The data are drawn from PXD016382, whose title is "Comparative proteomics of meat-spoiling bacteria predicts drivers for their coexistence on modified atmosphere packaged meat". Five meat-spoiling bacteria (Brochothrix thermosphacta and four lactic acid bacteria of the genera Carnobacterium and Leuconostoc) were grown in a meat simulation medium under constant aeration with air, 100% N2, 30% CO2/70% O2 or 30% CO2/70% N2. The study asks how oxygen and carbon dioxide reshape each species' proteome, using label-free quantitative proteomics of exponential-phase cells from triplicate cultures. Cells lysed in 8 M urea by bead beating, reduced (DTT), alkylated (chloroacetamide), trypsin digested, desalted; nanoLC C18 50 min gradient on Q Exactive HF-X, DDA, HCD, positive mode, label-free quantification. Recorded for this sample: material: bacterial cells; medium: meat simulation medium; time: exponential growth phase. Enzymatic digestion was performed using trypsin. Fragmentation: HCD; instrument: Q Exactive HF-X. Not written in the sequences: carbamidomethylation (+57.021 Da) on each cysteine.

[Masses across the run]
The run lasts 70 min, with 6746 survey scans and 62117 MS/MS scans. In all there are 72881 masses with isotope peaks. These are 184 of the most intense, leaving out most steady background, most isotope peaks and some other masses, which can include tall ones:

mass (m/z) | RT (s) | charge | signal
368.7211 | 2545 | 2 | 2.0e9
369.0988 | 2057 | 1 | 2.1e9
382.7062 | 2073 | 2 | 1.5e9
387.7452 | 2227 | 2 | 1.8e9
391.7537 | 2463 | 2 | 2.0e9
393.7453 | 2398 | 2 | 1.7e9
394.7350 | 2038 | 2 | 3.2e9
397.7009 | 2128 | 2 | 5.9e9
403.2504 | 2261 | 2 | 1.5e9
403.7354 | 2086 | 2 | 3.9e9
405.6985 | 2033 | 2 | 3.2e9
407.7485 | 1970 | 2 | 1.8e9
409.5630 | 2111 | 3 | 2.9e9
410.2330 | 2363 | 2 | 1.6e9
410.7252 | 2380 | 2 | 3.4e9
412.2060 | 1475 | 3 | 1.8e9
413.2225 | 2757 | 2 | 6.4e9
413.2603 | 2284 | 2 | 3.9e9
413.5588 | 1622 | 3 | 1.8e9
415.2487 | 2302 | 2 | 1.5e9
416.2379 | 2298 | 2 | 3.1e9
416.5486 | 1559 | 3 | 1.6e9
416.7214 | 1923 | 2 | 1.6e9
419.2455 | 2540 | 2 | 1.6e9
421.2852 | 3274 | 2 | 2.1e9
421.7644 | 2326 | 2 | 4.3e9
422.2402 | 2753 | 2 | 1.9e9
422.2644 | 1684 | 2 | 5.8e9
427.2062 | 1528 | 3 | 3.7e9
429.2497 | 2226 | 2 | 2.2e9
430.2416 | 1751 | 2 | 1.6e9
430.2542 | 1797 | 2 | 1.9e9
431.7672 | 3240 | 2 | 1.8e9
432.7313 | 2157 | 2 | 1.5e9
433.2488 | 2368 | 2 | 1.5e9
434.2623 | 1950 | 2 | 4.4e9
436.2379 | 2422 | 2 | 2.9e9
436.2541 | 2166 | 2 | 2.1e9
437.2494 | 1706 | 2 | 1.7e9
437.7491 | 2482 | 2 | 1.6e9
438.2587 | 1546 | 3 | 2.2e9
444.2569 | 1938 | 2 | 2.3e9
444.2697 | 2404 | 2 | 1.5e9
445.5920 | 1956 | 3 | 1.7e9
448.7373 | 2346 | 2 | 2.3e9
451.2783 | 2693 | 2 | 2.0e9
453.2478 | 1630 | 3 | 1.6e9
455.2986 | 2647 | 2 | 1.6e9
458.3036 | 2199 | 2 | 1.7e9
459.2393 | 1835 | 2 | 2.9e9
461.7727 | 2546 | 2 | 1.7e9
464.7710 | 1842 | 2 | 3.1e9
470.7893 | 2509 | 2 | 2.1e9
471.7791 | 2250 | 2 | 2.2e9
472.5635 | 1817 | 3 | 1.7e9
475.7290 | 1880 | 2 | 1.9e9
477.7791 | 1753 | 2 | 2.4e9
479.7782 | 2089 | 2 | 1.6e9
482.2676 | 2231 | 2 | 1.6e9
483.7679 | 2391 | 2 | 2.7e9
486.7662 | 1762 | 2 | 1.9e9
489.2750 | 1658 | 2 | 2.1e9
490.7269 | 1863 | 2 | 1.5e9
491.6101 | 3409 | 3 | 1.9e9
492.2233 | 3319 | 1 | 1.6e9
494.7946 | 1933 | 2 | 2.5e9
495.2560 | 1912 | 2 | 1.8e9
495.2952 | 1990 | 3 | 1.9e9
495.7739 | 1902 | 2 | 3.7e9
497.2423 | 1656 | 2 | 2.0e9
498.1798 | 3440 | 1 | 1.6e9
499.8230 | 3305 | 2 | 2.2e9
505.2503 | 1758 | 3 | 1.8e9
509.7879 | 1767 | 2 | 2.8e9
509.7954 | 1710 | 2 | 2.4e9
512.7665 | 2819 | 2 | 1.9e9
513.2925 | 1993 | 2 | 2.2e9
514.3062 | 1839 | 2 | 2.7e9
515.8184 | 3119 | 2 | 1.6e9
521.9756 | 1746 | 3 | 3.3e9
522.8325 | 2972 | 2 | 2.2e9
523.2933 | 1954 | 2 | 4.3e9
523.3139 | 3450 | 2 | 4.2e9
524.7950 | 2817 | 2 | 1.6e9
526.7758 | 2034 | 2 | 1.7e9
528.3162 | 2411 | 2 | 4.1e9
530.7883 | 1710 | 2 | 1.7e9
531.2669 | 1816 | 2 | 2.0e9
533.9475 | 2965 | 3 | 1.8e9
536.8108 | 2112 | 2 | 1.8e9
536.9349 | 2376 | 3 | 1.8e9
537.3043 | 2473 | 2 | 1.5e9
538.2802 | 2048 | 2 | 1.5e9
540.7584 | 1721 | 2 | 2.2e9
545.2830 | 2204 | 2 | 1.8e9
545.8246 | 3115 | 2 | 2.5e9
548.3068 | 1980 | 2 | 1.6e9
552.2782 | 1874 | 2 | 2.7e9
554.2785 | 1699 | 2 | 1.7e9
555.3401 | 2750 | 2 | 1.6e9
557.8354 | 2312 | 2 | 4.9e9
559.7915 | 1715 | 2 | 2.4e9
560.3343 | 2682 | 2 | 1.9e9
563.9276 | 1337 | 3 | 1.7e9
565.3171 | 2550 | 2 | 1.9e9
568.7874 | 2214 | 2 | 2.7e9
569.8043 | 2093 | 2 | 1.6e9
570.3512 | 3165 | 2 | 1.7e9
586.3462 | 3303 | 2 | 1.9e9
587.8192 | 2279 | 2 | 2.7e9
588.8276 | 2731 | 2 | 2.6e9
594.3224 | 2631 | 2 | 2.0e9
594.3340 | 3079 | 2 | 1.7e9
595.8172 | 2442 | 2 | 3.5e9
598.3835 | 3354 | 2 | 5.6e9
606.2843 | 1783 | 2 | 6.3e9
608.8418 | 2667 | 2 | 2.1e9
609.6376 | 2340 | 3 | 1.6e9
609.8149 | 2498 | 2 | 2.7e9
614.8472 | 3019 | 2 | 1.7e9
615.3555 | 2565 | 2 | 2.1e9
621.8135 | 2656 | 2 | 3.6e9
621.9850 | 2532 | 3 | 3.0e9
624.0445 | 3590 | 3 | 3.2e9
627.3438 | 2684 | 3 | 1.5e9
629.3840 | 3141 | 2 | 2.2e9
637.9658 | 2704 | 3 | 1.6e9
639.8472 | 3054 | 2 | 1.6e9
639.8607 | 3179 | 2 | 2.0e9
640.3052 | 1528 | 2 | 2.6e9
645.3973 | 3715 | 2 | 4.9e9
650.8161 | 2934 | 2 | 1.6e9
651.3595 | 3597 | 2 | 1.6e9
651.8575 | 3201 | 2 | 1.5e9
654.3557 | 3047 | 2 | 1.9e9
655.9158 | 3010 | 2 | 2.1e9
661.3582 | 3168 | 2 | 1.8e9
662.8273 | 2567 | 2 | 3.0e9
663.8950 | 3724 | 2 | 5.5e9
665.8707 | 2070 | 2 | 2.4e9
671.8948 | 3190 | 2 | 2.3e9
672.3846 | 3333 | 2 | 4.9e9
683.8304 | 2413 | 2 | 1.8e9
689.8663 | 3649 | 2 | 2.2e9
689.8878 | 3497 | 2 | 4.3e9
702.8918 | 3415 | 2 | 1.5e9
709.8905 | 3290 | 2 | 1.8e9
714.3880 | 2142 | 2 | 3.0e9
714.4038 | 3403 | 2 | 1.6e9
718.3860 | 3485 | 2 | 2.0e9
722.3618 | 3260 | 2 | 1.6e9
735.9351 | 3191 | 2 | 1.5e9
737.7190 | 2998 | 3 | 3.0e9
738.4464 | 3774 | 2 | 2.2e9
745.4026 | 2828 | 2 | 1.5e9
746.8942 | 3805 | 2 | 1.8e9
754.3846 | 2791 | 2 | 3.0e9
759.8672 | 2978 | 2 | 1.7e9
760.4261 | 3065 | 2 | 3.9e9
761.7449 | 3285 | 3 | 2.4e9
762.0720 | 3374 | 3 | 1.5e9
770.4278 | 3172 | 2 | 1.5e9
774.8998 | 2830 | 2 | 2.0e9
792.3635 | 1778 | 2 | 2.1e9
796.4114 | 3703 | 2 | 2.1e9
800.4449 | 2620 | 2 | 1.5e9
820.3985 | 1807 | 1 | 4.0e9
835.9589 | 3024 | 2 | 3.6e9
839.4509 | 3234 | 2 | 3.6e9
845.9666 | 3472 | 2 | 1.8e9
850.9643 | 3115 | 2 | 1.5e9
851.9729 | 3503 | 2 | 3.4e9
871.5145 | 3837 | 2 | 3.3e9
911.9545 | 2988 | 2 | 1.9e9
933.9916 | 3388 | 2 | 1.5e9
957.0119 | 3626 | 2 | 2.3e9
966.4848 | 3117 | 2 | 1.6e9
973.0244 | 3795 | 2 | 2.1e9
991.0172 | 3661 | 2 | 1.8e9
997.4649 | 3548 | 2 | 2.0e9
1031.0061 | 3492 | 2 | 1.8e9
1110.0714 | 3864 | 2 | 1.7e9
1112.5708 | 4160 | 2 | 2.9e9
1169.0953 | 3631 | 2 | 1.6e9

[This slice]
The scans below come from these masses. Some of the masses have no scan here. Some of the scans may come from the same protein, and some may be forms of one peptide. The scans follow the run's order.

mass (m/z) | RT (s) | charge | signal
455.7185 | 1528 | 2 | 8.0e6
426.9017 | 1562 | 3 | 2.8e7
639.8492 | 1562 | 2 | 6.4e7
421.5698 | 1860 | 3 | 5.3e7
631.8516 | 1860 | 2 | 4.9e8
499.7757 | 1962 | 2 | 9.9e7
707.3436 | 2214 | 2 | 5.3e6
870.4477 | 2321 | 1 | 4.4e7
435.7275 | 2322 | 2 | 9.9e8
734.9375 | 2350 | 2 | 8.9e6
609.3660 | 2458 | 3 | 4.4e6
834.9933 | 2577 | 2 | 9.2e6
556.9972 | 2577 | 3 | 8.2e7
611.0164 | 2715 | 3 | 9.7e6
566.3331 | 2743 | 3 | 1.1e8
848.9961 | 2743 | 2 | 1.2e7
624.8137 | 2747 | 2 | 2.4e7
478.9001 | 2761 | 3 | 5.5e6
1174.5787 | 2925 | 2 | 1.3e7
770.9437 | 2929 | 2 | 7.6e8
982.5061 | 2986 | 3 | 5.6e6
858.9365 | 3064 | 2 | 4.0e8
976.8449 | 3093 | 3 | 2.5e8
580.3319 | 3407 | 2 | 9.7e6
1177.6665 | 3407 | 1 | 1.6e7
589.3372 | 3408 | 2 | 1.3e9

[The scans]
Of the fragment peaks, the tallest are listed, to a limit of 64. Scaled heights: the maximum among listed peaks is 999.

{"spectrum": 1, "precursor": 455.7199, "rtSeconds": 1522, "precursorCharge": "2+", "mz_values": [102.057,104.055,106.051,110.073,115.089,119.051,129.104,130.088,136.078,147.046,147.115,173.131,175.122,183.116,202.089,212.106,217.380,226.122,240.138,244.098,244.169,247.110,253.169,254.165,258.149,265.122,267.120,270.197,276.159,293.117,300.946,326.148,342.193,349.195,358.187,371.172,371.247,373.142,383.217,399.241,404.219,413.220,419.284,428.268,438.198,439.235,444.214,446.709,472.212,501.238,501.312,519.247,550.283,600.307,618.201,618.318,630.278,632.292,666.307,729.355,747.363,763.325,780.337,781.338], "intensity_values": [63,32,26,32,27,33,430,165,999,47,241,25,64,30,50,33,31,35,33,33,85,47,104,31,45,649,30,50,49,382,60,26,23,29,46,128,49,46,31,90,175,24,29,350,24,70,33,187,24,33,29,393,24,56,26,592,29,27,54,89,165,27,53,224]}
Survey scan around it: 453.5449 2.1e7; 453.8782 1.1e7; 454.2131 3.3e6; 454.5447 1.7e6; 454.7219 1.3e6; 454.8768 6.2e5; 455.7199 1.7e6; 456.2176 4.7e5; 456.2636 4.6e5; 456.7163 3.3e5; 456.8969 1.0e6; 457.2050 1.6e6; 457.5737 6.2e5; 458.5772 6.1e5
Assignments: 147.115 y1 +K, 276.159 y2 +E, 404.219 y4 +GA, 519.247 y5 +D, 618.318 y6 +V, 747.363 y7 +E, 293.117 b2 +YE, 129.104 y1-H2O, 130.088 y1-NH3, 258.149 y2-H2O, 501.238 y5-H2O, 600.307 y6-H2O, 729.355 y7-H2O, 265.122 a2, 446.709 precursor-H2O++, 244.098 DGA internal, 373.142 DGAE internal, 102.057 E immonium, 136.078 Y immonium
Likeliest peptide: YEVDGAEK 99%

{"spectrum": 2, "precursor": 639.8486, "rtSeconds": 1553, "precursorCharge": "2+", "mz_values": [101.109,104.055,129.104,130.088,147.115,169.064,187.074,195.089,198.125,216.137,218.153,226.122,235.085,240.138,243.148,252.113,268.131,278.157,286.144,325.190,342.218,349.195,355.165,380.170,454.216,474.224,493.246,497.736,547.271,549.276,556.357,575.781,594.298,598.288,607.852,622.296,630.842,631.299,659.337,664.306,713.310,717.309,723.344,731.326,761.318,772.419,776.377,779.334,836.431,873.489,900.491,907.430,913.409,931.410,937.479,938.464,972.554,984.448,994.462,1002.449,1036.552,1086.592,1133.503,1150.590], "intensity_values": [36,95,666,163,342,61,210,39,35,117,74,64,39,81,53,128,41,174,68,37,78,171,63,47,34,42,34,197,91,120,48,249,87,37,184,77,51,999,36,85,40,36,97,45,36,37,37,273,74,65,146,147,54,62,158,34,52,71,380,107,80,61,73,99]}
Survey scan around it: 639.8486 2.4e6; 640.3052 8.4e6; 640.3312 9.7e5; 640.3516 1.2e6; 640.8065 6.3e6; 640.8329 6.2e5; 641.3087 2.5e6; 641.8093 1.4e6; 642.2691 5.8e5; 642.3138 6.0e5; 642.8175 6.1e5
Assignments: 147.115 y1 +K, 218.153 y2 +A, 493.246 y5 +GAM[Oxidation], 594.298 y6 +T, 723.344 y7 +E, 836.431 y8 +I, 937.479 y9 +T, 1036.552 y10 +V, 1150.590 y11 +N, 243.148 b2 +KN, 342.218 b3 +V, 556.357 b5 +TI, 129.104 y1-H2O, 130.088 y1-NH3, 972.554 y10-CH4SO, 1086.592 y11-CH4SO, 226.122 b2-NH3, 325.190 b3-NH3, 101.109 a1, 607.852 precursor-CH4SO++, 630.842 precursor-H2O++, 104.055 M immonium
Likeliest peptide: KNVTIETGAM[Oxidation]AK 99%
Likely interfering peptide: EGVSKDDAEAMK, charge 2, m/z 640.30; its peaks: 187.074 b2, 278.157 y2, 286.144 b3, 349.195 y3, 549.276 y5, 664.306 y6, 731.326 b7, 779.334 y7, 907.430 y8, 931.410 b9, 994.462 y9, 1002.449 b10

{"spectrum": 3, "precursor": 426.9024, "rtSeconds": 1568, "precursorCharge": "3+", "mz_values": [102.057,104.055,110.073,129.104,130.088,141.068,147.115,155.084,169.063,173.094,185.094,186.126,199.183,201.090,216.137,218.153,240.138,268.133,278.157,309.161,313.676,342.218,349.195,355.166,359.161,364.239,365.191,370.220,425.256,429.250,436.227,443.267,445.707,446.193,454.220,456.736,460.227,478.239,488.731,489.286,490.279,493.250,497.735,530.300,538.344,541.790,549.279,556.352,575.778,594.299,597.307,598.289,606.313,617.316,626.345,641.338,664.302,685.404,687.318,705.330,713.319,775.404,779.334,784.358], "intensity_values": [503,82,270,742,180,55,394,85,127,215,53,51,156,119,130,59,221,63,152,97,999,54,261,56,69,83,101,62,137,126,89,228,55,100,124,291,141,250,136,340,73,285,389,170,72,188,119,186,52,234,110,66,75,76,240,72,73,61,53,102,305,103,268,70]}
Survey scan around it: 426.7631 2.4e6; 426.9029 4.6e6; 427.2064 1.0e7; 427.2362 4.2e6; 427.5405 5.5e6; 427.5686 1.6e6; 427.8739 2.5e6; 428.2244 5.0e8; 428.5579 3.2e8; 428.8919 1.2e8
Same neutral mass as scan 2, in a different charge state and at about the same time. Shared peaks include scan 2's b3, b5, y1, y2, y5 and y6.
Assignments: 147.115 y1 +K, 218.153 y2 +A, 365.191 y3 +M[Oxidation], 436.227 y4 +A, 493.250 y5 +G, 594.299 y6 +T, 342.218 b3 +KNV, 443.267 b4 +T, 556.352 b5 +I, 129.104 y1-H2O, 130.088 y1-NH3, 429.250 y5-CH4SO, 530.300 y6-CH4SO, 705.330 y7-H2O, 425.256 b4-H2O, 538.344 b5-H2O, 359.161 ETGA internal, 102.057 E immonium, 104.055 M immonium
Likeliest peptide: KNVTIETGAM[Oxidation]AK 99%
Likely interfering peptide: EGVSKDDAEAMK, charge 3, m/z 427.20; its peaks: 278.157 y2, 349.195 y3, 478.239 y4, 549.279 y5, 664.302 y6, 779.334 y7

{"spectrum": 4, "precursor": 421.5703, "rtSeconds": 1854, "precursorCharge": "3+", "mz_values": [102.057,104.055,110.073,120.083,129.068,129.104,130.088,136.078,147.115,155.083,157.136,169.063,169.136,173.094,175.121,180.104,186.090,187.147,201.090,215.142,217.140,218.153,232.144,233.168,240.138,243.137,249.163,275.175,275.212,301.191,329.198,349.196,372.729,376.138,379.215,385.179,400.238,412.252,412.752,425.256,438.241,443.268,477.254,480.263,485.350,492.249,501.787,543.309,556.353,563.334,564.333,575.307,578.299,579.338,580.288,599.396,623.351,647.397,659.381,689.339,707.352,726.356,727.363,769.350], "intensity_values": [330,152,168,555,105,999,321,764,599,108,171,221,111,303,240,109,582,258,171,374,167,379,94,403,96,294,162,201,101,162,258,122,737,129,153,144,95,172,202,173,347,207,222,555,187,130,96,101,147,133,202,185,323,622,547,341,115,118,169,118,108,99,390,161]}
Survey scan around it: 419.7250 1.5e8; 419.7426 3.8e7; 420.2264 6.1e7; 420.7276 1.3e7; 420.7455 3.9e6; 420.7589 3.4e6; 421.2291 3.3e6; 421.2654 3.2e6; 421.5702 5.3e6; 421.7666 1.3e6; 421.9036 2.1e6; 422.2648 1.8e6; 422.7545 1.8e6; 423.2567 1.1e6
Against scan 2, this peptide measures about 15.99 Da lighter. The peaks in common include that scan's b5, y1 and y2. Moved by the same mass: scan 2's y5 to 477.254, y6 to 578.299, y7 to 707.352.
Assignments: 147.115 y1 +K, 218.153 y2 +A, 349.196 y3 +M, 477.254 y5 +GA, 578.299 y6 +T, 707.352 y7 +E, 443.268 b4, 556.353 b5 +I, 129.104 y1-H2O, 130.088 y1-NH3, 689.339 y7-H2O, 425.256 b4-H2O, 102.057 E immonium, 104.055 M immonium
Likeliest peptide: KNVTIETGAMAK 99%

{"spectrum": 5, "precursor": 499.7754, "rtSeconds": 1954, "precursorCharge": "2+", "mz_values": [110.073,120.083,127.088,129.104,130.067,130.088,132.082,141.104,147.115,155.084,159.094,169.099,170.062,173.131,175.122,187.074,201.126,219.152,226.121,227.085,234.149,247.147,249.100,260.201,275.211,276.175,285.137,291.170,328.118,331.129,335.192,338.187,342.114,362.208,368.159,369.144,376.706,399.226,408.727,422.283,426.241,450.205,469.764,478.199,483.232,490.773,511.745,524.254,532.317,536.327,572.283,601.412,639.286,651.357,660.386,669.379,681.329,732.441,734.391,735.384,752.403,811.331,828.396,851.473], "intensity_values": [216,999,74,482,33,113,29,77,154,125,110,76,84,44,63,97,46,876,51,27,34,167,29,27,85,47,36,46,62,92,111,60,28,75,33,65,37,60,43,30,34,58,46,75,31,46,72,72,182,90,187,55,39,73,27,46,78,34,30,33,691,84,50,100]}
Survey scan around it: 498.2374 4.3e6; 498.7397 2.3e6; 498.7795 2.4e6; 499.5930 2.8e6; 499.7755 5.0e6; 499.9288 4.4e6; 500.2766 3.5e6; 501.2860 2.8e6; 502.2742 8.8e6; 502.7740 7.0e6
Assignments: 147.115 y1 +K, 275.211 y2 +K, 422.283 y3 +F, 536.327 y4 +N, 651.357 y5 +D, 752.403 y6 +T, 376.706 y6++, 851.473 y7 +V, 426.241 y7++, 247.147 b2 +FV, 129.104 y1-H2O, 130.088 y1-NH3, 734.391 y6-H2O, 735.384 y6-NH3, 219.152 a2, 490.773 precursor-H2O++, 173.131 VT-CO internal, 201.126 VT internal, 276.175 FK internal, 331.129 TDN internal, 478.199 TDNF internal, 120.083 F immonium
Likeliest peptide: FVTDNFKK 99%

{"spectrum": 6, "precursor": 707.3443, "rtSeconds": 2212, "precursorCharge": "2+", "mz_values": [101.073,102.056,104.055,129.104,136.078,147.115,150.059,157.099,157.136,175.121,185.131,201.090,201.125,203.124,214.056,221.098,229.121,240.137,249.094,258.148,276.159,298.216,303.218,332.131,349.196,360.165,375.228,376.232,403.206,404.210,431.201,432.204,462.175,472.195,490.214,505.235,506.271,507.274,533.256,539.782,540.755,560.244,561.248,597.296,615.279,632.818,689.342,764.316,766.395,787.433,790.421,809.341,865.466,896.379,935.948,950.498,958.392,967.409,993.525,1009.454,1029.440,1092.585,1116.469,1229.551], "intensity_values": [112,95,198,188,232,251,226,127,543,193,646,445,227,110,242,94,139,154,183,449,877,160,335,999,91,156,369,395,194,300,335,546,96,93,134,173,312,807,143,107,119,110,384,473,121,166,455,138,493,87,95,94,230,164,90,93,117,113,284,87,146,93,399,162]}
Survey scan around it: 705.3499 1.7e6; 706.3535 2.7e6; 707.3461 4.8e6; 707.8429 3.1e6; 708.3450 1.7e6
Assignments: 150.059 y1 +M, 221.098 y2 +A, 764.316 y6, 958.392 y8 +GH, 1029.440 y9 +A, 1116.469 y10 +S, 1229.551 y11 +I, 615.279 y11++, 185.131 b2 +AL, 298.216 b3 +I, 787.433 b8, 950.498 b9 +Y, 539.782 b10++ +Q, 597.296 b11++ +D, 632.818 b12++ +A, 157.136 a2, 101.073 Q immonium, 104.055 M immonium, 136.078 Y immonium
Likeliest peptide: ALISAGHHYQDAM 99%

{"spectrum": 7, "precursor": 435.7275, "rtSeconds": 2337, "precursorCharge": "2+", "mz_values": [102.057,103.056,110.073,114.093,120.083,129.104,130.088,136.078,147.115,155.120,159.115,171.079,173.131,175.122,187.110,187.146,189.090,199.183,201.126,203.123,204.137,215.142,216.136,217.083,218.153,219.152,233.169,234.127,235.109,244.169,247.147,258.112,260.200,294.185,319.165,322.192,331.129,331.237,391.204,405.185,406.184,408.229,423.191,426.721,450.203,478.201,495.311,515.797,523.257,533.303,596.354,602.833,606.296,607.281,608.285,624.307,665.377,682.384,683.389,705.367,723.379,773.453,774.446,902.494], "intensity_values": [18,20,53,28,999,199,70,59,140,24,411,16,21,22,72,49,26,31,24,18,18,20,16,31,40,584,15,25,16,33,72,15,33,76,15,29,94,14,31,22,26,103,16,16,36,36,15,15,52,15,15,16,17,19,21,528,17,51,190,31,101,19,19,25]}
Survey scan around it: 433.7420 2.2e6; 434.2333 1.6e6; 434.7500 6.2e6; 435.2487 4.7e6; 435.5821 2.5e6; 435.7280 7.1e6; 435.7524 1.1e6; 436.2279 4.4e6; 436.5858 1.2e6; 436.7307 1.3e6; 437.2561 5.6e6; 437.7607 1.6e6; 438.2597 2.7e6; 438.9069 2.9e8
Compared with scan 5, this peptide measures about 128.10 Da lighter. Recurring here: scan 5's b2 and y1. Shifted by that mass: scan 5's y3 to 294.185 (y2 here), y4 to 408.229 (y3 here), y5 to 523.257 (y4 here), y6 to 624.307 (y5 here), y7 to 723.379 (y6 here).
Assignments: 147.115 y1 +K, 294.185 y2 +F, 408.229 y3 +N, 523.257 y4 +D, 624.307 y5 +T, 723.379 y6 +V, 247.147 b2 +FV, 129.104 y1-H2O, 130.088 y1-NH3, 391.204 y3-NH3, 606.296 y5-H2O, 607.281 y5-NH3, 705.367 y6-H2O, 219.152 a2, 426.721 precursor-H2O++, 173.131 VT-CO internal, 189.090 TD-CO internal, 201.126 VT internal, 217.083 TD internal, 331.129 TDN internal, 478.201 TDNF internal, 120.083 F immonium
Likeliest peptide: FVTDNFK 99%

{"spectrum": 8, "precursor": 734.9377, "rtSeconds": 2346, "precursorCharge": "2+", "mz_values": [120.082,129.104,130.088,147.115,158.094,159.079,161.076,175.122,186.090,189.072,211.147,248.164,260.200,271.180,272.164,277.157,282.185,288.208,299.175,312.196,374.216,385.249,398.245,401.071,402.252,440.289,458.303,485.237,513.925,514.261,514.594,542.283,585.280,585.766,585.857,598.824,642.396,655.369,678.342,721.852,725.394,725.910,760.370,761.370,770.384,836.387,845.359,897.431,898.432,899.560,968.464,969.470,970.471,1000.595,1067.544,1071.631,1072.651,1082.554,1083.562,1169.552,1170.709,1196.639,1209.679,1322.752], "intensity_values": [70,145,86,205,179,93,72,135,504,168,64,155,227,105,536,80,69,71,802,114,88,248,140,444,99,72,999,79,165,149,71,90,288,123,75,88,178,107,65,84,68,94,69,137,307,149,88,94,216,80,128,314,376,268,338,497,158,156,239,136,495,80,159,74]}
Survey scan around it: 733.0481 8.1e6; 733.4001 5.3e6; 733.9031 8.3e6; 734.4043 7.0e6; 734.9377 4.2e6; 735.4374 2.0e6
Assignments: 147.115 y1 +K, 260.200 y2 +I, 1000.595 y9, 1071.631 y10 +A, 1170.709 y11 +V, 585.857 y11++, 642.396 y12++ +I, 186.090 b2 +NA, 299.175 b3 +I, 398.245 b4 +V, 1209.679 b12, 1322.752 b13 +I, 129.104 y1-H2O, 130.088 y1-NH3, 158.094 a2, 271.180 a3, 272.164 VAT internal, 385.249 IVAT internal
Likeliest peptide: NAIVATGSRPIEIK 90%

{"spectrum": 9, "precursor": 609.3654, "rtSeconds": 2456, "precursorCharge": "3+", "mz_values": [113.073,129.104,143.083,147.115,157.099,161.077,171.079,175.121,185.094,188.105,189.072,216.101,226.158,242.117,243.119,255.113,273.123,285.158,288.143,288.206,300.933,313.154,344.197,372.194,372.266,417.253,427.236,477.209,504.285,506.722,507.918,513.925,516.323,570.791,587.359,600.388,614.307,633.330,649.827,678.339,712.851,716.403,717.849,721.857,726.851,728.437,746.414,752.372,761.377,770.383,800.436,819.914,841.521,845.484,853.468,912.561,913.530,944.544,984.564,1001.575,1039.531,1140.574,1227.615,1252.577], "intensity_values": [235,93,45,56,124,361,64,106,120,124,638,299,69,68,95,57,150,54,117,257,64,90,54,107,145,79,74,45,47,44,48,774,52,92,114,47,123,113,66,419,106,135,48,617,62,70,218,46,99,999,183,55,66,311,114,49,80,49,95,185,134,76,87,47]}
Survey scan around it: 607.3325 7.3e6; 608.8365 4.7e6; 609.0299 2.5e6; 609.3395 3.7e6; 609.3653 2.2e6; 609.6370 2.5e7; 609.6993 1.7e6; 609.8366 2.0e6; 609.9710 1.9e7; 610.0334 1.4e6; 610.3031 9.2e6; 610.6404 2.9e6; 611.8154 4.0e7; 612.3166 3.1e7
Assignments: 147.115 y1 +K, 372.266 y3 +PK, 728.437 y6 +QEV, 841.521 y7 +L, 912.561 y8 +A, 800.436 b8, 913.530 b9 +L, 984.564 b10 +A, 129.104 y1-H2O
Likeliest peptide: RIIDSTGGLALQEVPKK at M+1 90%

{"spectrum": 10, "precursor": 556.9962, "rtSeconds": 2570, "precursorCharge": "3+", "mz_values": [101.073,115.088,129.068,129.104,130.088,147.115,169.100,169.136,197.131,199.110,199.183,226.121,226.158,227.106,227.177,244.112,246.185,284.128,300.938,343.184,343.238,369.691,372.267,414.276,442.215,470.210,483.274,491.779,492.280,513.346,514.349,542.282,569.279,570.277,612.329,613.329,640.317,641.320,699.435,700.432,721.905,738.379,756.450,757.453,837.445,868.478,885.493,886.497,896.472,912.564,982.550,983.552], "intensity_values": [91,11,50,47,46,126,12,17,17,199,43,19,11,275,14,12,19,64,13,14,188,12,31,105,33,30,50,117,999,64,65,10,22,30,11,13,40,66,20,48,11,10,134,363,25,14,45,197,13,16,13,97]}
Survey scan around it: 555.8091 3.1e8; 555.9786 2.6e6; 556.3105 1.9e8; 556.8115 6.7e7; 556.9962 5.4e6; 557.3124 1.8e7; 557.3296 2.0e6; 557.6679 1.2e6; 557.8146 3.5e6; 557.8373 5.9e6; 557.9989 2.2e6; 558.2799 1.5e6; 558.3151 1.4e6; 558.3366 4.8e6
Assignments: 147.115 y1 +K, 372.267 y3 +PK, 912.564 y8, 721.905 y14++, 227.177 b2 +II, 129.104 y1-H2O, 130.088 y1-NH3, 199.183 a2, 101.073 Q immonium
Likeliest peptide: IIDSTGGLALQEVPKK 90%
Likely interfering peptide: GAPEGWVAPVK, charge 2, m/z 555.81; its peaks: 129.068 b2, 226.121 b3, 246.185 y2, 343.238 y3, 414.276 y4, 513.346 y5, 756.450 y7, 885.493 y8, 982.550 y9

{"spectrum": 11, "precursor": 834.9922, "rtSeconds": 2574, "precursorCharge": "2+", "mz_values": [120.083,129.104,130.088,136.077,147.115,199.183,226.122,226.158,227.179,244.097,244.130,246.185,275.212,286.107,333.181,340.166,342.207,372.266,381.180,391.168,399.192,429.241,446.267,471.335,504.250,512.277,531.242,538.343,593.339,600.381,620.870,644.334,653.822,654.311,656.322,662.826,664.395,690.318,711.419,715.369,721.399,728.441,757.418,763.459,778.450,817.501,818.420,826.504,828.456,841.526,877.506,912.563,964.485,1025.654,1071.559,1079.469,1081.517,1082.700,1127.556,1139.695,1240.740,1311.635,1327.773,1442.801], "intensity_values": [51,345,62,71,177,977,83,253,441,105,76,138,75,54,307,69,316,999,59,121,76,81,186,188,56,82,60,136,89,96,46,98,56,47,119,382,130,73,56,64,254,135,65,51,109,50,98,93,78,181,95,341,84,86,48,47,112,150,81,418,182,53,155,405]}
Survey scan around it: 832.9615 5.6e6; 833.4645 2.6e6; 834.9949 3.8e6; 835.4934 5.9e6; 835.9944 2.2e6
Same neutral mass as scan 10, at another charge and at about the same time. Shared peaks include that scan's b2, y1, y3 and y8.
Assignments: 147.115 y1 +K, 275.212 y2 +K, 372.266 y3 +P, 471.335 y4 +V, 600.381 y5 +E, 728.441 y6 +Q, 841.526 y7 +L, 912.563 y8 +A, 1025.654 y9 +L, 1139.695 y11 +GG, 1240.740 y12 +T, 620.870 y12++, 1327.773 y13 +S, 664.395 y13++, 1442.801 y14 +D, 778.450 y15++ +I, 227.179 b2 +II, 342.207 b3 +D, 429.241 b4 +S, 644.334 b7 +TGG, 757.418 b8 +L, 828.456 b9 +A, 129.104 y1-H2O, 130.088 y1-NH3, 711.419 y6-NH3, 512.277 b5-H2O, 199.183 a2, 226.158 PK internal
Likeliest peptide: IIDSTGGLALQEVPKK 99%

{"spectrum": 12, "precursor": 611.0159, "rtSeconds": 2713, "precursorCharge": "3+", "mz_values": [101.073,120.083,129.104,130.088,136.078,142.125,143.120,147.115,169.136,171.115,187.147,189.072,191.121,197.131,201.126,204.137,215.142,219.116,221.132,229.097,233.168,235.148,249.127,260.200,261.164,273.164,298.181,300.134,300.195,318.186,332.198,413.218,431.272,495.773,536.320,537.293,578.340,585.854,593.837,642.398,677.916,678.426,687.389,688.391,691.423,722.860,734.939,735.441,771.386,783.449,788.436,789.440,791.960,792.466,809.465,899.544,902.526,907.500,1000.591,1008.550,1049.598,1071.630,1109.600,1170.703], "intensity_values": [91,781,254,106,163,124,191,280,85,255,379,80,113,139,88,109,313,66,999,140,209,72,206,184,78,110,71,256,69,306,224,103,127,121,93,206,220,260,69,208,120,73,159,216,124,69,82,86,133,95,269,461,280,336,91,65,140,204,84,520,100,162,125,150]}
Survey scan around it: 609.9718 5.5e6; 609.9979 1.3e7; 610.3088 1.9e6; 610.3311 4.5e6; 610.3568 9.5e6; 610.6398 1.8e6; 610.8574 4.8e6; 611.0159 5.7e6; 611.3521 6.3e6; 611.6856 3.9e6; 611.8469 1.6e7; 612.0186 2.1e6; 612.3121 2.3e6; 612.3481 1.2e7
Compared with scan 8, the neutral mass is about 362.17 Da heavier. Recurring here: that scan's y1, y2, y9, y10, y11, y11++ and y12++.
Assignments: 147.115 y1 +K, 260.200 y2 +I, 300.195 y5++ +PIE, 899.544 y8 +GSR, 1000.591 y9 +T, 1071.630 y10 +A, 536.320 y10++, 1170.703 y11 +V, 585.854 y11++, 642.398 y12++ +I, 677.916 y13++ +A, 734.939 y14++ +N, 791.960 y15++ +N, 249.127 b2 +TF, 129.104 y1-H2O, 130.088 y1-NH3, 783.449 y15-NH3++, 221.132 a2, 300.134 NNA internal, 413.218 NNAI internal, 120.083 F immonium, 735.441 y14++ M+1, 792.466 y15++ M+1
Likeliest peptide: TFNNAIVATGSRPIEIK 99%

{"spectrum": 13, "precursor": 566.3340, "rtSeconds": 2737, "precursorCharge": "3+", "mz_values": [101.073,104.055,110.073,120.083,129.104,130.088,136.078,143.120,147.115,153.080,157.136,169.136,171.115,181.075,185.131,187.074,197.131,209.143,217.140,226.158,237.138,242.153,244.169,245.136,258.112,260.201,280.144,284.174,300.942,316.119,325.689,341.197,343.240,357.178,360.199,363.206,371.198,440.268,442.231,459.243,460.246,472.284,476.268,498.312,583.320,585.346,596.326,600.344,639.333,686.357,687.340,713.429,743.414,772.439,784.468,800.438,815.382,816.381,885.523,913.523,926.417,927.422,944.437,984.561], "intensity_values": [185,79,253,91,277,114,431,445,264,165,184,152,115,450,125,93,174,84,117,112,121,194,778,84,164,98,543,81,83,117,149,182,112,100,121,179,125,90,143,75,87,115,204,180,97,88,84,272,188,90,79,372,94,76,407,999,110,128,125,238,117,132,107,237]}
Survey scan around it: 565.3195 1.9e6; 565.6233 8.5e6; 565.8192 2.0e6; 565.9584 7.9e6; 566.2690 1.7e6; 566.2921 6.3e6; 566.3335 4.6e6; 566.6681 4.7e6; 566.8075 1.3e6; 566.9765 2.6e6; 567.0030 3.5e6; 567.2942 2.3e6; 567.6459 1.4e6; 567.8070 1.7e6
Assignments: 147.115 y1 +K, 244.169 y2 +P, 343.240 y3 +V, 472.284 y4 +E, 600.344 y5 +Q, 713.429 y6 +L, 784.468 y7 +A, 498.312 b4, 585.346 b5 +S, 743.414 b7 +TG, 800.438 b8 +G, 913.523 b9 +L, 984.561 b10 +A, 129.104 y1-H2O, 130.088 y1-NH3, 226.158 y2-H2O, 583.320 y5-NH3, 363.206 b7-H2O++, 772.439 a8, 885.523 a9, 242.153 GLA internal, 371.198 LQE internal, 101.073 Q immonium
Likeliest peptide: RIIDSTGGLALQEVPK 99%

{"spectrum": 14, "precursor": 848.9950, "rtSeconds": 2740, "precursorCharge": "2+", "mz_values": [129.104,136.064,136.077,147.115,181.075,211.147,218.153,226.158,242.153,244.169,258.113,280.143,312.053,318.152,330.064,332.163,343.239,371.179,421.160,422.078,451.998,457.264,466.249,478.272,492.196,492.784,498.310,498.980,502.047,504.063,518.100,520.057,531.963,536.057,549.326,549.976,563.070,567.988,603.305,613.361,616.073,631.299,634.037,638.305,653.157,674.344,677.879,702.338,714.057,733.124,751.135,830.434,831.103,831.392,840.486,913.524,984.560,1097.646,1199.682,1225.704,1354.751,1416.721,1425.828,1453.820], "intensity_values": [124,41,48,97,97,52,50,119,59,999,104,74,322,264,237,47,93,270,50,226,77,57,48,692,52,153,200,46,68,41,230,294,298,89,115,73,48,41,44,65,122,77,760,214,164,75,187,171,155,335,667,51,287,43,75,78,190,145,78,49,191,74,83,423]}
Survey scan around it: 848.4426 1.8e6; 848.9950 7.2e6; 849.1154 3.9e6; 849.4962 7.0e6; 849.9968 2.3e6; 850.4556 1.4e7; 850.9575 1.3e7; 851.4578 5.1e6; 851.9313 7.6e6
Same neutral mass as scan 13, at another charge and at about the same time. Recurring here: scan 13's b4, b9, b10, y1, y2 and y3.
Assignments: 147.115 y1 +K, 244.169 y2 +P, 343.239 y3 +V, 1199.682 y12, 498.310 b4, 913.524 b9, 457.264 b9++, 984.560 b10 +A, 492.784 b10++, 1097.646 b11 +L, 549.326 b11++, 1225.704 b12 +Q, 613.361 b12++, 1354.751 b13 +E, 677.879 b13++, 1453.820 b14 +V, 129.104 y1-H2O, 226.158 y2-H2O, 1425.828 a14, 840.486 precursor-NH3++, 242.153 GLA internal
Likeliest peptide: RIIDSTGGLALQEVPK 99%

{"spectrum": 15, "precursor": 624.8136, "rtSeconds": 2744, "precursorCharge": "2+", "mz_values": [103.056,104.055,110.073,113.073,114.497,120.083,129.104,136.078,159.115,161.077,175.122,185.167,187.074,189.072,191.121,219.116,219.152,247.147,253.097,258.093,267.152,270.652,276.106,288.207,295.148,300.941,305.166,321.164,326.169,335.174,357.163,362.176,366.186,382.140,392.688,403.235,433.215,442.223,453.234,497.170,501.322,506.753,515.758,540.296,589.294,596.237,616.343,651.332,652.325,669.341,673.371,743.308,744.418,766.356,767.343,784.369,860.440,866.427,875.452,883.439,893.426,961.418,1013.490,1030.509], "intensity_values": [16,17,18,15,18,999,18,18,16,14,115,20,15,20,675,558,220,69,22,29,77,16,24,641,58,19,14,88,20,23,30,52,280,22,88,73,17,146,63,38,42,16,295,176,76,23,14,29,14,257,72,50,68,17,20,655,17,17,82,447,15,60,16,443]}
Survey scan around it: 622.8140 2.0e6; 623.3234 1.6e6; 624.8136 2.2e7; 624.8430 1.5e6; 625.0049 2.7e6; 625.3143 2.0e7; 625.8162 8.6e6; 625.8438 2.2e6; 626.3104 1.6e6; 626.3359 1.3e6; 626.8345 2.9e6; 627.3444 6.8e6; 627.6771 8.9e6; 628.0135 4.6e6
Assignments: 175.122 y1 +R, 288.207 y2 +L, 403.235 y3 +D, 540.296 y4 +H, 669.341 y5 +E, 335.174 y5++, 784.369 y6 +D, 392.688 y6++, 883.439 y7 +V, 442.223 y7++, 1030.509 y8 +F, 515.758 y8++, 589.294 y9++ +F, 219.116 b2 +AF, 366.186 b3 +F, 961.418 b8, 651.332 y5-H2O, 326.169 y5-H2O++, 766.356 y6-H2O, 767.343 y6-NH3, 433.215 y7-H2O++, 1013.490 y8-NH3, 506.753 y8-H2O++, 191.121 a2, 219.152 FV-CO internal, 247.147 FV internal, 253.097 HD internal, 267.152 FF-CO internal, 295.148 FF internal, 362.176 FVD internal, 382.140 DEH internal, 497.170 DEHD internal, 110.073 H immonium, 120.083 F immonium
Likeliest peptide: AFFVDEHDLR 99%

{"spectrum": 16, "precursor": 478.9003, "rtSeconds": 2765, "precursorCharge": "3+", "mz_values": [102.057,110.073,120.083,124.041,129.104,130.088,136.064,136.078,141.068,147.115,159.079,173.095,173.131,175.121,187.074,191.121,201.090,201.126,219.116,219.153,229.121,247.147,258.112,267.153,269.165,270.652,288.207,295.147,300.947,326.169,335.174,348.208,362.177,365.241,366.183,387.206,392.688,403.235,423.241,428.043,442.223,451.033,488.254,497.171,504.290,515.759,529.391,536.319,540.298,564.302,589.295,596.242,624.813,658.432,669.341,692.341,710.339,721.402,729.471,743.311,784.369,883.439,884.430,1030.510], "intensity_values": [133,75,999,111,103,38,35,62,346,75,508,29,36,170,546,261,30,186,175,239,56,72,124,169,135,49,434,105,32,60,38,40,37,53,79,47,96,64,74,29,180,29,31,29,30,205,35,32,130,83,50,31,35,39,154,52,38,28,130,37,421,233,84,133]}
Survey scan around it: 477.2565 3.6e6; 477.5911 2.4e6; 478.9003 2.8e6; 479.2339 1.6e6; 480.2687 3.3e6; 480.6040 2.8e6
Against scan 15, this peptide measures about 186.07 Da heavier. Recurring here: scan 15's y5++, y6, y6++, y7, y7++, y8, y8++ and y9++.
Assignments: 175.121 y1 +R, 288.207 y2 +L, 403.235 y3 +D, 540.298 y4 +H, 270.652 y4++, 669.341 y5 +E, 335.174 y5++, 784.369 y6 +D, 392.688 y6++, 883.439 y7 +V, 442.223 y7++, 1030.510 y8 +F, 515.759 y8++, 589.295 y9++ +F, 624.813 y10++ +A, 187.074 b2 +GE, 258.112 b3 +A, 326.169 y5-H2O++, 159.079 a2, 173.095 EA-CO internal, 191.121 AF-CO internal, 201.090 EA internal, 201.126 DL-CO internal, 219.116 AF internal, 219.153 FV-CO internal, 229.121 DL internal, 247.147 FV internal, 267.153 FF-CO internal, 295.147 FF internal, 362.177 FVD internal, 366.183 AFF internal, 497.171 DEHD internal, 102.057 E immonium, 110.073 H immonium, 120.083 F immonium
Likeliest peptide: GEAFFVDEHDLR 99%

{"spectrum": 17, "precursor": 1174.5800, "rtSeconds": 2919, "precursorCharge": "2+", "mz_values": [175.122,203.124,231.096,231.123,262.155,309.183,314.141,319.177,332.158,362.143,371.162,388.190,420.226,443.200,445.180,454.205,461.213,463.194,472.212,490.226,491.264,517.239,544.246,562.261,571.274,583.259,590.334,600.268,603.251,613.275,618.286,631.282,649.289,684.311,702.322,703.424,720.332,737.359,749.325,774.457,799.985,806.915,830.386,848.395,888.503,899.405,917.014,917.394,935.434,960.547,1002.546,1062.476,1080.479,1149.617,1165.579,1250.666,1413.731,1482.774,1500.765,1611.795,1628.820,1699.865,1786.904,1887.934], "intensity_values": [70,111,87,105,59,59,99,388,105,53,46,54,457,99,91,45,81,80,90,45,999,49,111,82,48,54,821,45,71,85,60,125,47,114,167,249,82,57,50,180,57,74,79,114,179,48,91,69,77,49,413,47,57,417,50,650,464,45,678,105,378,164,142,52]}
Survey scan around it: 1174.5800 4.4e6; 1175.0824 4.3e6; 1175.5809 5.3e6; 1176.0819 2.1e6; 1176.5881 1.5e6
Assignments: 175.122 y1 +R, 262.155 y2 +S, 319.177 y3 +G, 420.226 y4 +T, 491.264 y5 +A, 590.334 y6 +V, 703.424 y7 +I, 774.457 y8 +A, 888.503 y9 +N, 1002.546 y10 +N, 1149.617 y11 +F, 1250.666 y12 +T, 1413.731 y13 +Y, 1500.765 y14 +S, 1628.820 y15 +Q, 1699.865 y16 +A, 1786.904 y17 +S, 1887.934 y18 +T, 461.213 b4, 562.261 b5 +T, 649.289 b6 +S, 720.332 b7 +A, 848.395 b8 +Q, 935.434 b9 +S, 1611.795 y15-NH3, 443.200 b4-H2O, 544.246 b5-H2O, 631.282 b6-H2O, 702.322 b7-H2O, 830.386 b8-H2O, 1080.479 b10-H2O, 203.124 a2, 1165.579 precursor-H2O++, 362.143 MTE internal, 388.190 TSAQ internal, 463.194 MTET internal
Likeliest peptide: VMTETSAQSYTFNNAIVATGSR 99%

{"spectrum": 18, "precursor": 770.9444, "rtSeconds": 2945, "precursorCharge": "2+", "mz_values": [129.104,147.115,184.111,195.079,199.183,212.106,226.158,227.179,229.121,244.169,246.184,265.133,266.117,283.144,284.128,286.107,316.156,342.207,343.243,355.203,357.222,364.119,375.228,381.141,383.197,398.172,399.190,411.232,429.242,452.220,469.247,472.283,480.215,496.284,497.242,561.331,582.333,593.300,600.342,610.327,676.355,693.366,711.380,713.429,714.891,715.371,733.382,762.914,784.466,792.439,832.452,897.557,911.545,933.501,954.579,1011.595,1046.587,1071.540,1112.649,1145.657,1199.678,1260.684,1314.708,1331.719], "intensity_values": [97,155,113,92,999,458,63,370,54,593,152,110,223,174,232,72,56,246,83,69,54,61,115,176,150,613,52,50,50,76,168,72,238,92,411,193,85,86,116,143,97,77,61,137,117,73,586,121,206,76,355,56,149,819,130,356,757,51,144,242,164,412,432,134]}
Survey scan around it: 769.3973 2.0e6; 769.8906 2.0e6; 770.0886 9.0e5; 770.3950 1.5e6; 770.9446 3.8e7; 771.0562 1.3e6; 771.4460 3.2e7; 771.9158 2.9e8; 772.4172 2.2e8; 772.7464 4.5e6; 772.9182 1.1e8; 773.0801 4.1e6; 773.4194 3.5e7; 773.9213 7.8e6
Relative to scan 10, this peptide measures about 128.09 Da lighter. Shared peaks include that scan's b2 and y1. Shifted by that mass: that scan's y3 to 244.169 (y2 here), y8 to 784.466 (y7 here).
Assignments: 147.115 y1 +K, 244.169 y2 +P, 472.283 y4 +EV, 600.342 y5 +Q, 713.429 y6 +L, 784.466 y7 +A, 897.557 y8 +L, 954.579 y9 +G, 1011.595 y10 +G, 1112.649 y11 +T, 1199.678 y12 +S, 1314.708 y13 +D, 227.179 b2 +II, 342.207 b3 +D, 429.242 b4 +S, 129.104 y1-H2O, 226.158 y2-H2O, 582.333 y5-H2O, 411.232 b4-H2O, 199.183 a2, 316.156 IDS internal
Likeliest peptide: IIDSTGGLALQEVPK 99%
Likely interfering peptide: NPADVLTVGDSVEVK, charge 2, m/z 771.91; its peaks: 212.106 b2, 246.184 y2, 283.144 b3, 375.228 y3, 398.172 b4, 497.242 b5, 561.331 y5, 610.327 b6, 676.355 y6, 711.380 b7, 733.382 y7, 832.452 y8, 933.501 y9, 1046.587 y10, 1145.657 y11, 1260.684 y12, 1331.719 y13

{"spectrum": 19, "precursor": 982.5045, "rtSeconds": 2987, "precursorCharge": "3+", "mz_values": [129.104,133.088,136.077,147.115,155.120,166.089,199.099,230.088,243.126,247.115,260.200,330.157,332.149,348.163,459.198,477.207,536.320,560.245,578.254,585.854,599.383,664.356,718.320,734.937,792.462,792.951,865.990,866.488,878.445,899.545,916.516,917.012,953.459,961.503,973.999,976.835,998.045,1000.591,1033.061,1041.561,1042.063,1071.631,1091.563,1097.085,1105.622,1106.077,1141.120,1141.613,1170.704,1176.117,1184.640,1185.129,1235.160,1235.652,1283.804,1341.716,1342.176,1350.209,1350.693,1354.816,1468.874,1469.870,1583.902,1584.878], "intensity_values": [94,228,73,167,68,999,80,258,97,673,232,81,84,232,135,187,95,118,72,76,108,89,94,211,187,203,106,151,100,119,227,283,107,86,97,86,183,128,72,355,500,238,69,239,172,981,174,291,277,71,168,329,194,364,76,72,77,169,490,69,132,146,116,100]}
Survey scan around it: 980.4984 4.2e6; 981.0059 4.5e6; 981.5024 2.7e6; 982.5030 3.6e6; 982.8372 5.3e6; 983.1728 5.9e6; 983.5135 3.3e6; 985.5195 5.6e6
Compared with scan 12, the neutral mass is about 1114.47 Da heavier. The peaks in common include scan 12's y2, y8, y9, y10, y10++, y11, y11++ and y14++. Moved by the same mass, divided by the ion's charge: that scan's y13++ to 1235.160 (y23++ here).
Assignments: 147.115 y1 +K, 260.200 y2 +I, 599.383 y5 +PIE, 899.545 y8 +GSR, 1000.591 y9 +T, 1071.631 y10 +A, 536.320 y10++, 1170.704 y11 +V, 585.854 y11++, 1354.816 y13 +AI, 1468.874 y14 +N, 734.937 y14++, 1583.902 y15 +N[Deamidated], 865.990 y16++ +F, 916.516 y17++ +T, 998.045 y18++ +Y, 1041.561 y19++ +S, 1141.120 y21++ +AQ, 1184.640 y22++ +S, 1235.160 y23++ +T, 1350.209 y25++ +TE, 247.115 b2 +VM[Oxidation], 348.163 b3 +T, 477.207 b4 +E, 578.254 b5 +T, 129.104 y1-H2O, 1097.085 y20-NH3++, 1176.117 y22-NH3++, 330.157 b3-H2O, 459.198 b4-H2O, 560.245 b5-H2O, 718.320 b7-H2O, 976.835 precursor-NH3+++, 332.149 TET internal, 136.077 Y immonium, 866.488 y16++ M+1, 917.012 y17++ M+1, 1042.063 y19++ M+1, 1141.613 y21++ M+1, 1235.652 y23++ M+1, 1469.870 y14 M+1
Likeliest peptide: VM[Oxidation]TETSAQSYTFN[Deamidated]NAIVATGSRPIEIK 95%

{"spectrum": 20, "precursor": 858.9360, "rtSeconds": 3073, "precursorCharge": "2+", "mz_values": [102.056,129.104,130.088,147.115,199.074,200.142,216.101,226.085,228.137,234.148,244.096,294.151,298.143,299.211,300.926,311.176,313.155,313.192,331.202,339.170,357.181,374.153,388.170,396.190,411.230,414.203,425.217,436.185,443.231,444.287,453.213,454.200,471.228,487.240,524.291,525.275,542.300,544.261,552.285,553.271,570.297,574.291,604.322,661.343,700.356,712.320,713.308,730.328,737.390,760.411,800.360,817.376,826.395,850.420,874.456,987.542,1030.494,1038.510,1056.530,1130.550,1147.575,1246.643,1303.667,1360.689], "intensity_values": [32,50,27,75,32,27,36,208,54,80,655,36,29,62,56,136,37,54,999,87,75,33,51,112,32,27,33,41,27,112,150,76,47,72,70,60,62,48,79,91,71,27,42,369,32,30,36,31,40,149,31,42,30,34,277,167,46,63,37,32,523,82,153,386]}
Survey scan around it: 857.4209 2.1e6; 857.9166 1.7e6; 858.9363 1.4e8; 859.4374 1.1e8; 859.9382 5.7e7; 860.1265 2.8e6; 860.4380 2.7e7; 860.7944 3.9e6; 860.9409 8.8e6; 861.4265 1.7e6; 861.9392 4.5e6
Assignments: 147.115 y1 +K, 234.148 y2 +S, 331.202 y3 +P, 444.287 y4 +I, 604.322 y5 +C, 661.343 y6 +G, 760.411 y7 +V, 874.456 y8 +N, 987.542 y9 +L, 1147.575 y10 +C, 574.291 y10++, 1246.643 y11 +V, 1303.667 y12 +G, 1360.689 y13 +G, 737.390 y14++ +I, 244.096 b2 +EN, 357.181 b3 +I, 414.203 b4 +G, 471.228 b5 +G, 570.297 b6 +V, 730.328 b7 +C, 1056.530 b10 +LNV, 129.104 y1-H2O, 130.088 y1-NH3, 313.192 y3-H2O, 1130.550 y10-NH3, 226.085 b2-H2O, 339.170 b3-H2O, 396.190 b4-H2O, 453.213 b5-H2O, 454.200 b5-NH3, 552.285 b6-H2O, 553.271 b6-NH3, 712.320 b7-H2O, 713.308 b7-NH3, 826.395 b8-NH3, 1038.510 b10-H2O, 102.056 a1, 216.101 a2, 443.231 a5, 542.300 a6, 850.420 precursor-NH3++, 200.142 NI-CO internal, 228.137 NI internal, 374.153 GGVC internal, 388.170 CLN internal, 487.240 VCLN internal
Likeliest peptide: ENIGGVCLNVGCIPSK 99%

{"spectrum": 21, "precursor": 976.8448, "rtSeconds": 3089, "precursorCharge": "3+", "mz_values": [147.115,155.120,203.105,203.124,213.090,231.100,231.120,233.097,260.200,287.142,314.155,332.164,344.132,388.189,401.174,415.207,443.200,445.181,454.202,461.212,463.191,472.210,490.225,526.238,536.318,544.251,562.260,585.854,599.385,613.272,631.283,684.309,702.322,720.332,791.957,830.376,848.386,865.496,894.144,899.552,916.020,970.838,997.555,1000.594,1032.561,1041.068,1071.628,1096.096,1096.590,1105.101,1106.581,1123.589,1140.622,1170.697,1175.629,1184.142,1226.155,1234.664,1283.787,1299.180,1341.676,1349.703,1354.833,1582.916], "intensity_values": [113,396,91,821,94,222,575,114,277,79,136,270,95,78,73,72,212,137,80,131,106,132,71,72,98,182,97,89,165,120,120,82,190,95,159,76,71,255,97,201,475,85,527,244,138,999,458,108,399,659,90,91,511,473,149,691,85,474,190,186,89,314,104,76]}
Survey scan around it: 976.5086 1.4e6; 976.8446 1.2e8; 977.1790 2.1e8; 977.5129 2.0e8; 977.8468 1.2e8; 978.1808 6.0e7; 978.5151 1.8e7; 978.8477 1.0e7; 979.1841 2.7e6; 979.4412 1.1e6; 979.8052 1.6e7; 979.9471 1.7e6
Relative to scan 17, the neutral mass is about 580.37 Da heavier. Recurring here: that scan's b4, b5, b7 and b8. Moved by the same mass: that scan's y3 to 899.552 (y8 here), y4 to 1000.594 (y9 here), y5 to 1071.628 (y10 here), y6 to 1170.697 (y11 here), y7 to 1283.787 (y12 here).
Assignments: 147.115 y1 +K, 260.200 y2 +I, 599.385 y5 +PIE, 899.552 y8 +GSR, 1000.594 y9 +T, 1071.628 y10 +A, 536.318 y10++, 1170.697 y11 +V, 585.854 y11++, 1283.787 y12 +I, 1354.833 y13 +A, 1582.916 y15 +NN, 791.957 y15++, 865.496 y16++ +F, 916.020 y17++ +T, 997.555 y18++ +Y, 1041.068 y19++ +S, 1105.101 y20++ +Q, 1140.622 y21++ +A, 1184.142 y22++ +S, 1234.664 y23++ +T, 1299.180 y24++ +E, 1349.703 y25++ +T, 231.120 b2 +VM, 332.164 b3 +T, 461.212 b4 +E, 562.260 b5 +T, 720.332 b7 +SA, 848.386 b8 +Q, 1032.561 y19-NH3++, 1096.096 y20-H2O++, 1096.590 y20-NH3++, 1175.629 y22-NH3++, 1226.155 y23-NH3++, 314.155 b3-H2O, 443.200 b4-H2O, 544.251 b5-H2O, 631.283 b6-H2O, 702.322 b7-H2O, 830.376 b8-H2O, 203.124 a2, 970.838 precursor-H2O+++, 203.105 TE-CO internal, 213.090 TE-H2O internal, 231.100 TE internal, 233.097 MT internal, 388.189 TSAQ internal, 463.191 MTET internal, 526.238 YTFN internal
Likeliest peptide: VMTETSAQSYTFNNAIVATGSRPIEIK 99%

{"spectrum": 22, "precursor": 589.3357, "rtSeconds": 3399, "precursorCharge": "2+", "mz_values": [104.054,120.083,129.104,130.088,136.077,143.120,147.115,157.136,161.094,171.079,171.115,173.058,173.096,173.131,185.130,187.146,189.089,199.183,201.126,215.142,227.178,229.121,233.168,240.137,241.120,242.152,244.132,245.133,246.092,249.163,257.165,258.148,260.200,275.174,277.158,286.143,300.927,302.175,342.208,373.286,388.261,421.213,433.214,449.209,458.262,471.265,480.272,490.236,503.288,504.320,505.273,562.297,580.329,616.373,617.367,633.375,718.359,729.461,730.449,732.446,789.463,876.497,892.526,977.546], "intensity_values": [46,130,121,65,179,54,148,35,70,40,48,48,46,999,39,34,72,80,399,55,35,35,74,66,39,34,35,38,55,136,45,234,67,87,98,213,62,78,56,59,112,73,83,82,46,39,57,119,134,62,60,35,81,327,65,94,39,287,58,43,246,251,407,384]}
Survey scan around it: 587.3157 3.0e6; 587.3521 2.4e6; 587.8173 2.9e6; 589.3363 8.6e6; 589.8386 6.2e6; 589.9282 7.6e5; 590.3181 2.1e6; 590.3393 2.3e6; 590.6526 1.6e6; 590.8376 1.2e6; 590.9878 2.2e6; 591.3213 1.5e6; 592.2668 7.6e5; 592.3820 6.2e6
Assignments: 147.115 y1 +K, 260.200 y2 +L, 373.286 y3 +L, 633.375 y5 +EM, 732.446 y6 +V, 789.463 y7 +G, 876.497 y8 +S, 977.546 y9 +T, 201.126 b2 +SL, 302.175 b3 +T, 129.104 y1-H2O, 130.088 y1-NH3, 480.272 y9-H2O++, 173.131 a2, 580.329 precursor-H2O++, 161.094 TS-CO internal, 171.079 TS-H2O internal, 187.146 LT-CO internal, 189.089 TS internal, 199.183 LL-CO internal, 215.142 LT internal, 227.178 LL internal, 229.121 VE internal, 244.132 SGV internal, 245.133 ML internal, 286.143 GVE internal, 104.054 M immonium
Likeliest peptide: SLTSGVEMLLK 99%

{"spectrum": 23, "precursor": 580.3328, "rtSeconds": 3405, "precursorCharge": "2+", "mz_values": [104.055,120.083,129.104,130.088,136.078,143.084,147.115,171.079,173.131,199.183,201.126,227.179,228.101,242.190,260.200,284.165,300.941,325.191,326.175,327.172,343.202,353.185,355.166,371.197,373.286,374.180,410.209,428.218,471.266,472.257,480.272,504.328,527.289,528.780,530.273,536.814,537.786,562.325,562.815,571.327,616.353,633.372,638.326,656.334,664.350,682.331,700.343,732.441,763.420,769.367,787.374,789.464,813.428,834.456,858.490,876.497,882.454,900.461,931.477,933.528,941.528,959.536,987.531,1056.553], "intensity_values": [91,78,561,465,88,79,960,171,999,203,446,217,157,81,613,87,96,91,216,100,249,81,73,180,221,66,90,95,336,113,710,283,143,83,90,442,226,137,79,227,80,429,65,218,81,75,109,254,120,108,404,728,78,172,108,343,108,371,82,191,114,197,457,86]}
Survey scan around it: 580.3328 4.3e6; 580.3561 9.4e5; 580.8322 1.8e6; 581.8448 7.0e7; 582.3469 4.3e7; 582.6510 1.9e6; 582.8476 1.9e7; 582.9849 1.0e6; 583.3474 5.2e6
Relative to scan 22, the neutral mass is about 18.01 Da lighter. Recurring here: that scan's b2, y1, y2, y3, y5, y6, y7 and y8. Shifted by that mass: scan 22's b3 to 284.165, y9 to 959.536.
Assignments: 147.115 y1 +K, 260.200 y2 +L, 373.286 y3 +L, 504.328 y4 +M, 633.372 y5 +E, 732.441 y6 +V, 789.464 y7 +G, 876.497 y8 +S, 959.536 y9 +T[Dehydrated], 480.272 y9++, 536.814 y10++ +L, 201.126 b2 +SL, 284.165 b3 +T[Dehydrated], 371.197 b4 +S, 428.218 b5 +G, 527.289 b6 +V, 656.334 b7 +E, 787.374 b8 +M, 900.461 b9 +L, 129.104 y1-H2O, 130.088 y1-NH3, 242.190 y2-H2O, 858.490 y8-H2O, 941.528 y9-H2O, 471.266 y9-H2O++, 353.185 b4-H2O, 410.209 b5-H2O, 638.326 b7-H2O, 769.367 b8-H2O, 882.454 b9-H2O, 173.131 a2, 343.202 a4, 571.327 precursor-H2O++, 143.084 T[Dehydrated]S-CO internal, 171.079 T[Dehydrated]S internal, 199.183 LL-CO internal, 227.179 LL internal, 228.101 T[Dehydrated]SG internal, 327.172 T[Dehydrated]SGV internal, 374.180 EML internal, 104.055 M immonium
Likeliest peptide: SLT[Dehydrated]SGVEMLLK 85%

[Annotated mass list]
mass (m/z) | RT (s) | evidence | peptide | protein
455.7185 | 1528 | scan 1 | YEVDGAEK | a variant or close relative of lpdA
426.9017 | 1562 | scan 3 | KNVTIETGAM[Oxidation]AK | lpdA
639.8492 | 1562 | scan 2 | KNVTIETGAM[Oxidation]AK | lpdA
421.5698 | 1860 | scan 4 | KNVTIETGAMAK | lpdA
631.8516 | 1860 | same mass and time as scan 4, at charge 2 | KNVTIETGAMAK | lpdA
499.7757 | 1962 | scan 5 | FVTDNFKK | lpdA
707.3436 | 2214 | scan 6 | ALISAGHHYQDAM | lpdA
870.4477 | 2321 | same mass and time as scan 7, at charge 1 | FVTDNFK | lpdA
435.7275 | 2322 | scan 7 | FVTDNFK | lpdA
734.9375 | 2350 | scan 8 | NAIVATGSRPIEIK | lpdA
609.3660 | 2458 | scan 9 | RIIDSTGGLALQEVPKK at M+1 | lpdA
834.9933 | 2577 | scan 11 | IIDSTGGLALQEVPKK | lpdA
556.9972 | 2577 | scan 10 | IIDSTGGLALQEVPKK | lpdA
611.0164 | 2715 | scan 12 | TFNNAIVATGSRPIEIK | lpdA
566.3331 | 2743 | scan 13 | RIIDSTGGLALQEVPK | lpdA
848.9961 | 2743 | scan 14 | RIIDSTGGLALQEVPK | lpdA
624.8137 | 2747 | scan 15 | AFFVDEHDLR | lpdA
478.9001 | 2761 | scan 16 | GEAFFVDEHDLR | lpdA
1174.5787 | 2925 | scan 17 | VMTETSAQSYTFNNAIVATGSR | lpdA
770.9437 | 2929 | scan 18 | IIDSTGGLALQEVPK | lpdA
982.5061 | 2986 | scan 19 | VM[Oxidation]TETSAQSYTFN[Deamidated]NAIVATGSRPIEIK | lpdA
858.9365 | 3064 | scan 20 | ENIGGVCLNVGCIPSK | lpdA
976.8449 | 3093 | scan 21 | VMTETSAQSYTFNNAIVATGSRPIEIK | lpdA
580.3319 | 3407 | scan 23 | SLT[Dehydrated]SGVEMLLK | lpdA
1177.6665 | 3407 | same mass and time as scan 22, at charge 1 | SLTSGVEMLLK | lpdA
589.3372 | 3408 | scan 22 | SLTSGVEMLLK | lpdA

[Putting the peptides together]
- Scans 1, 2, 3, 4, 5, 6, 7, 8, 9, 10, 11, 12, 13, 14, 15, 16, 17, 18, 19, 20, 21, 22 and 23: 17 peptides of Dihydrolipoyl dehydrogenase (lpdA, A0A7Z8G4T7) or of its close relatives.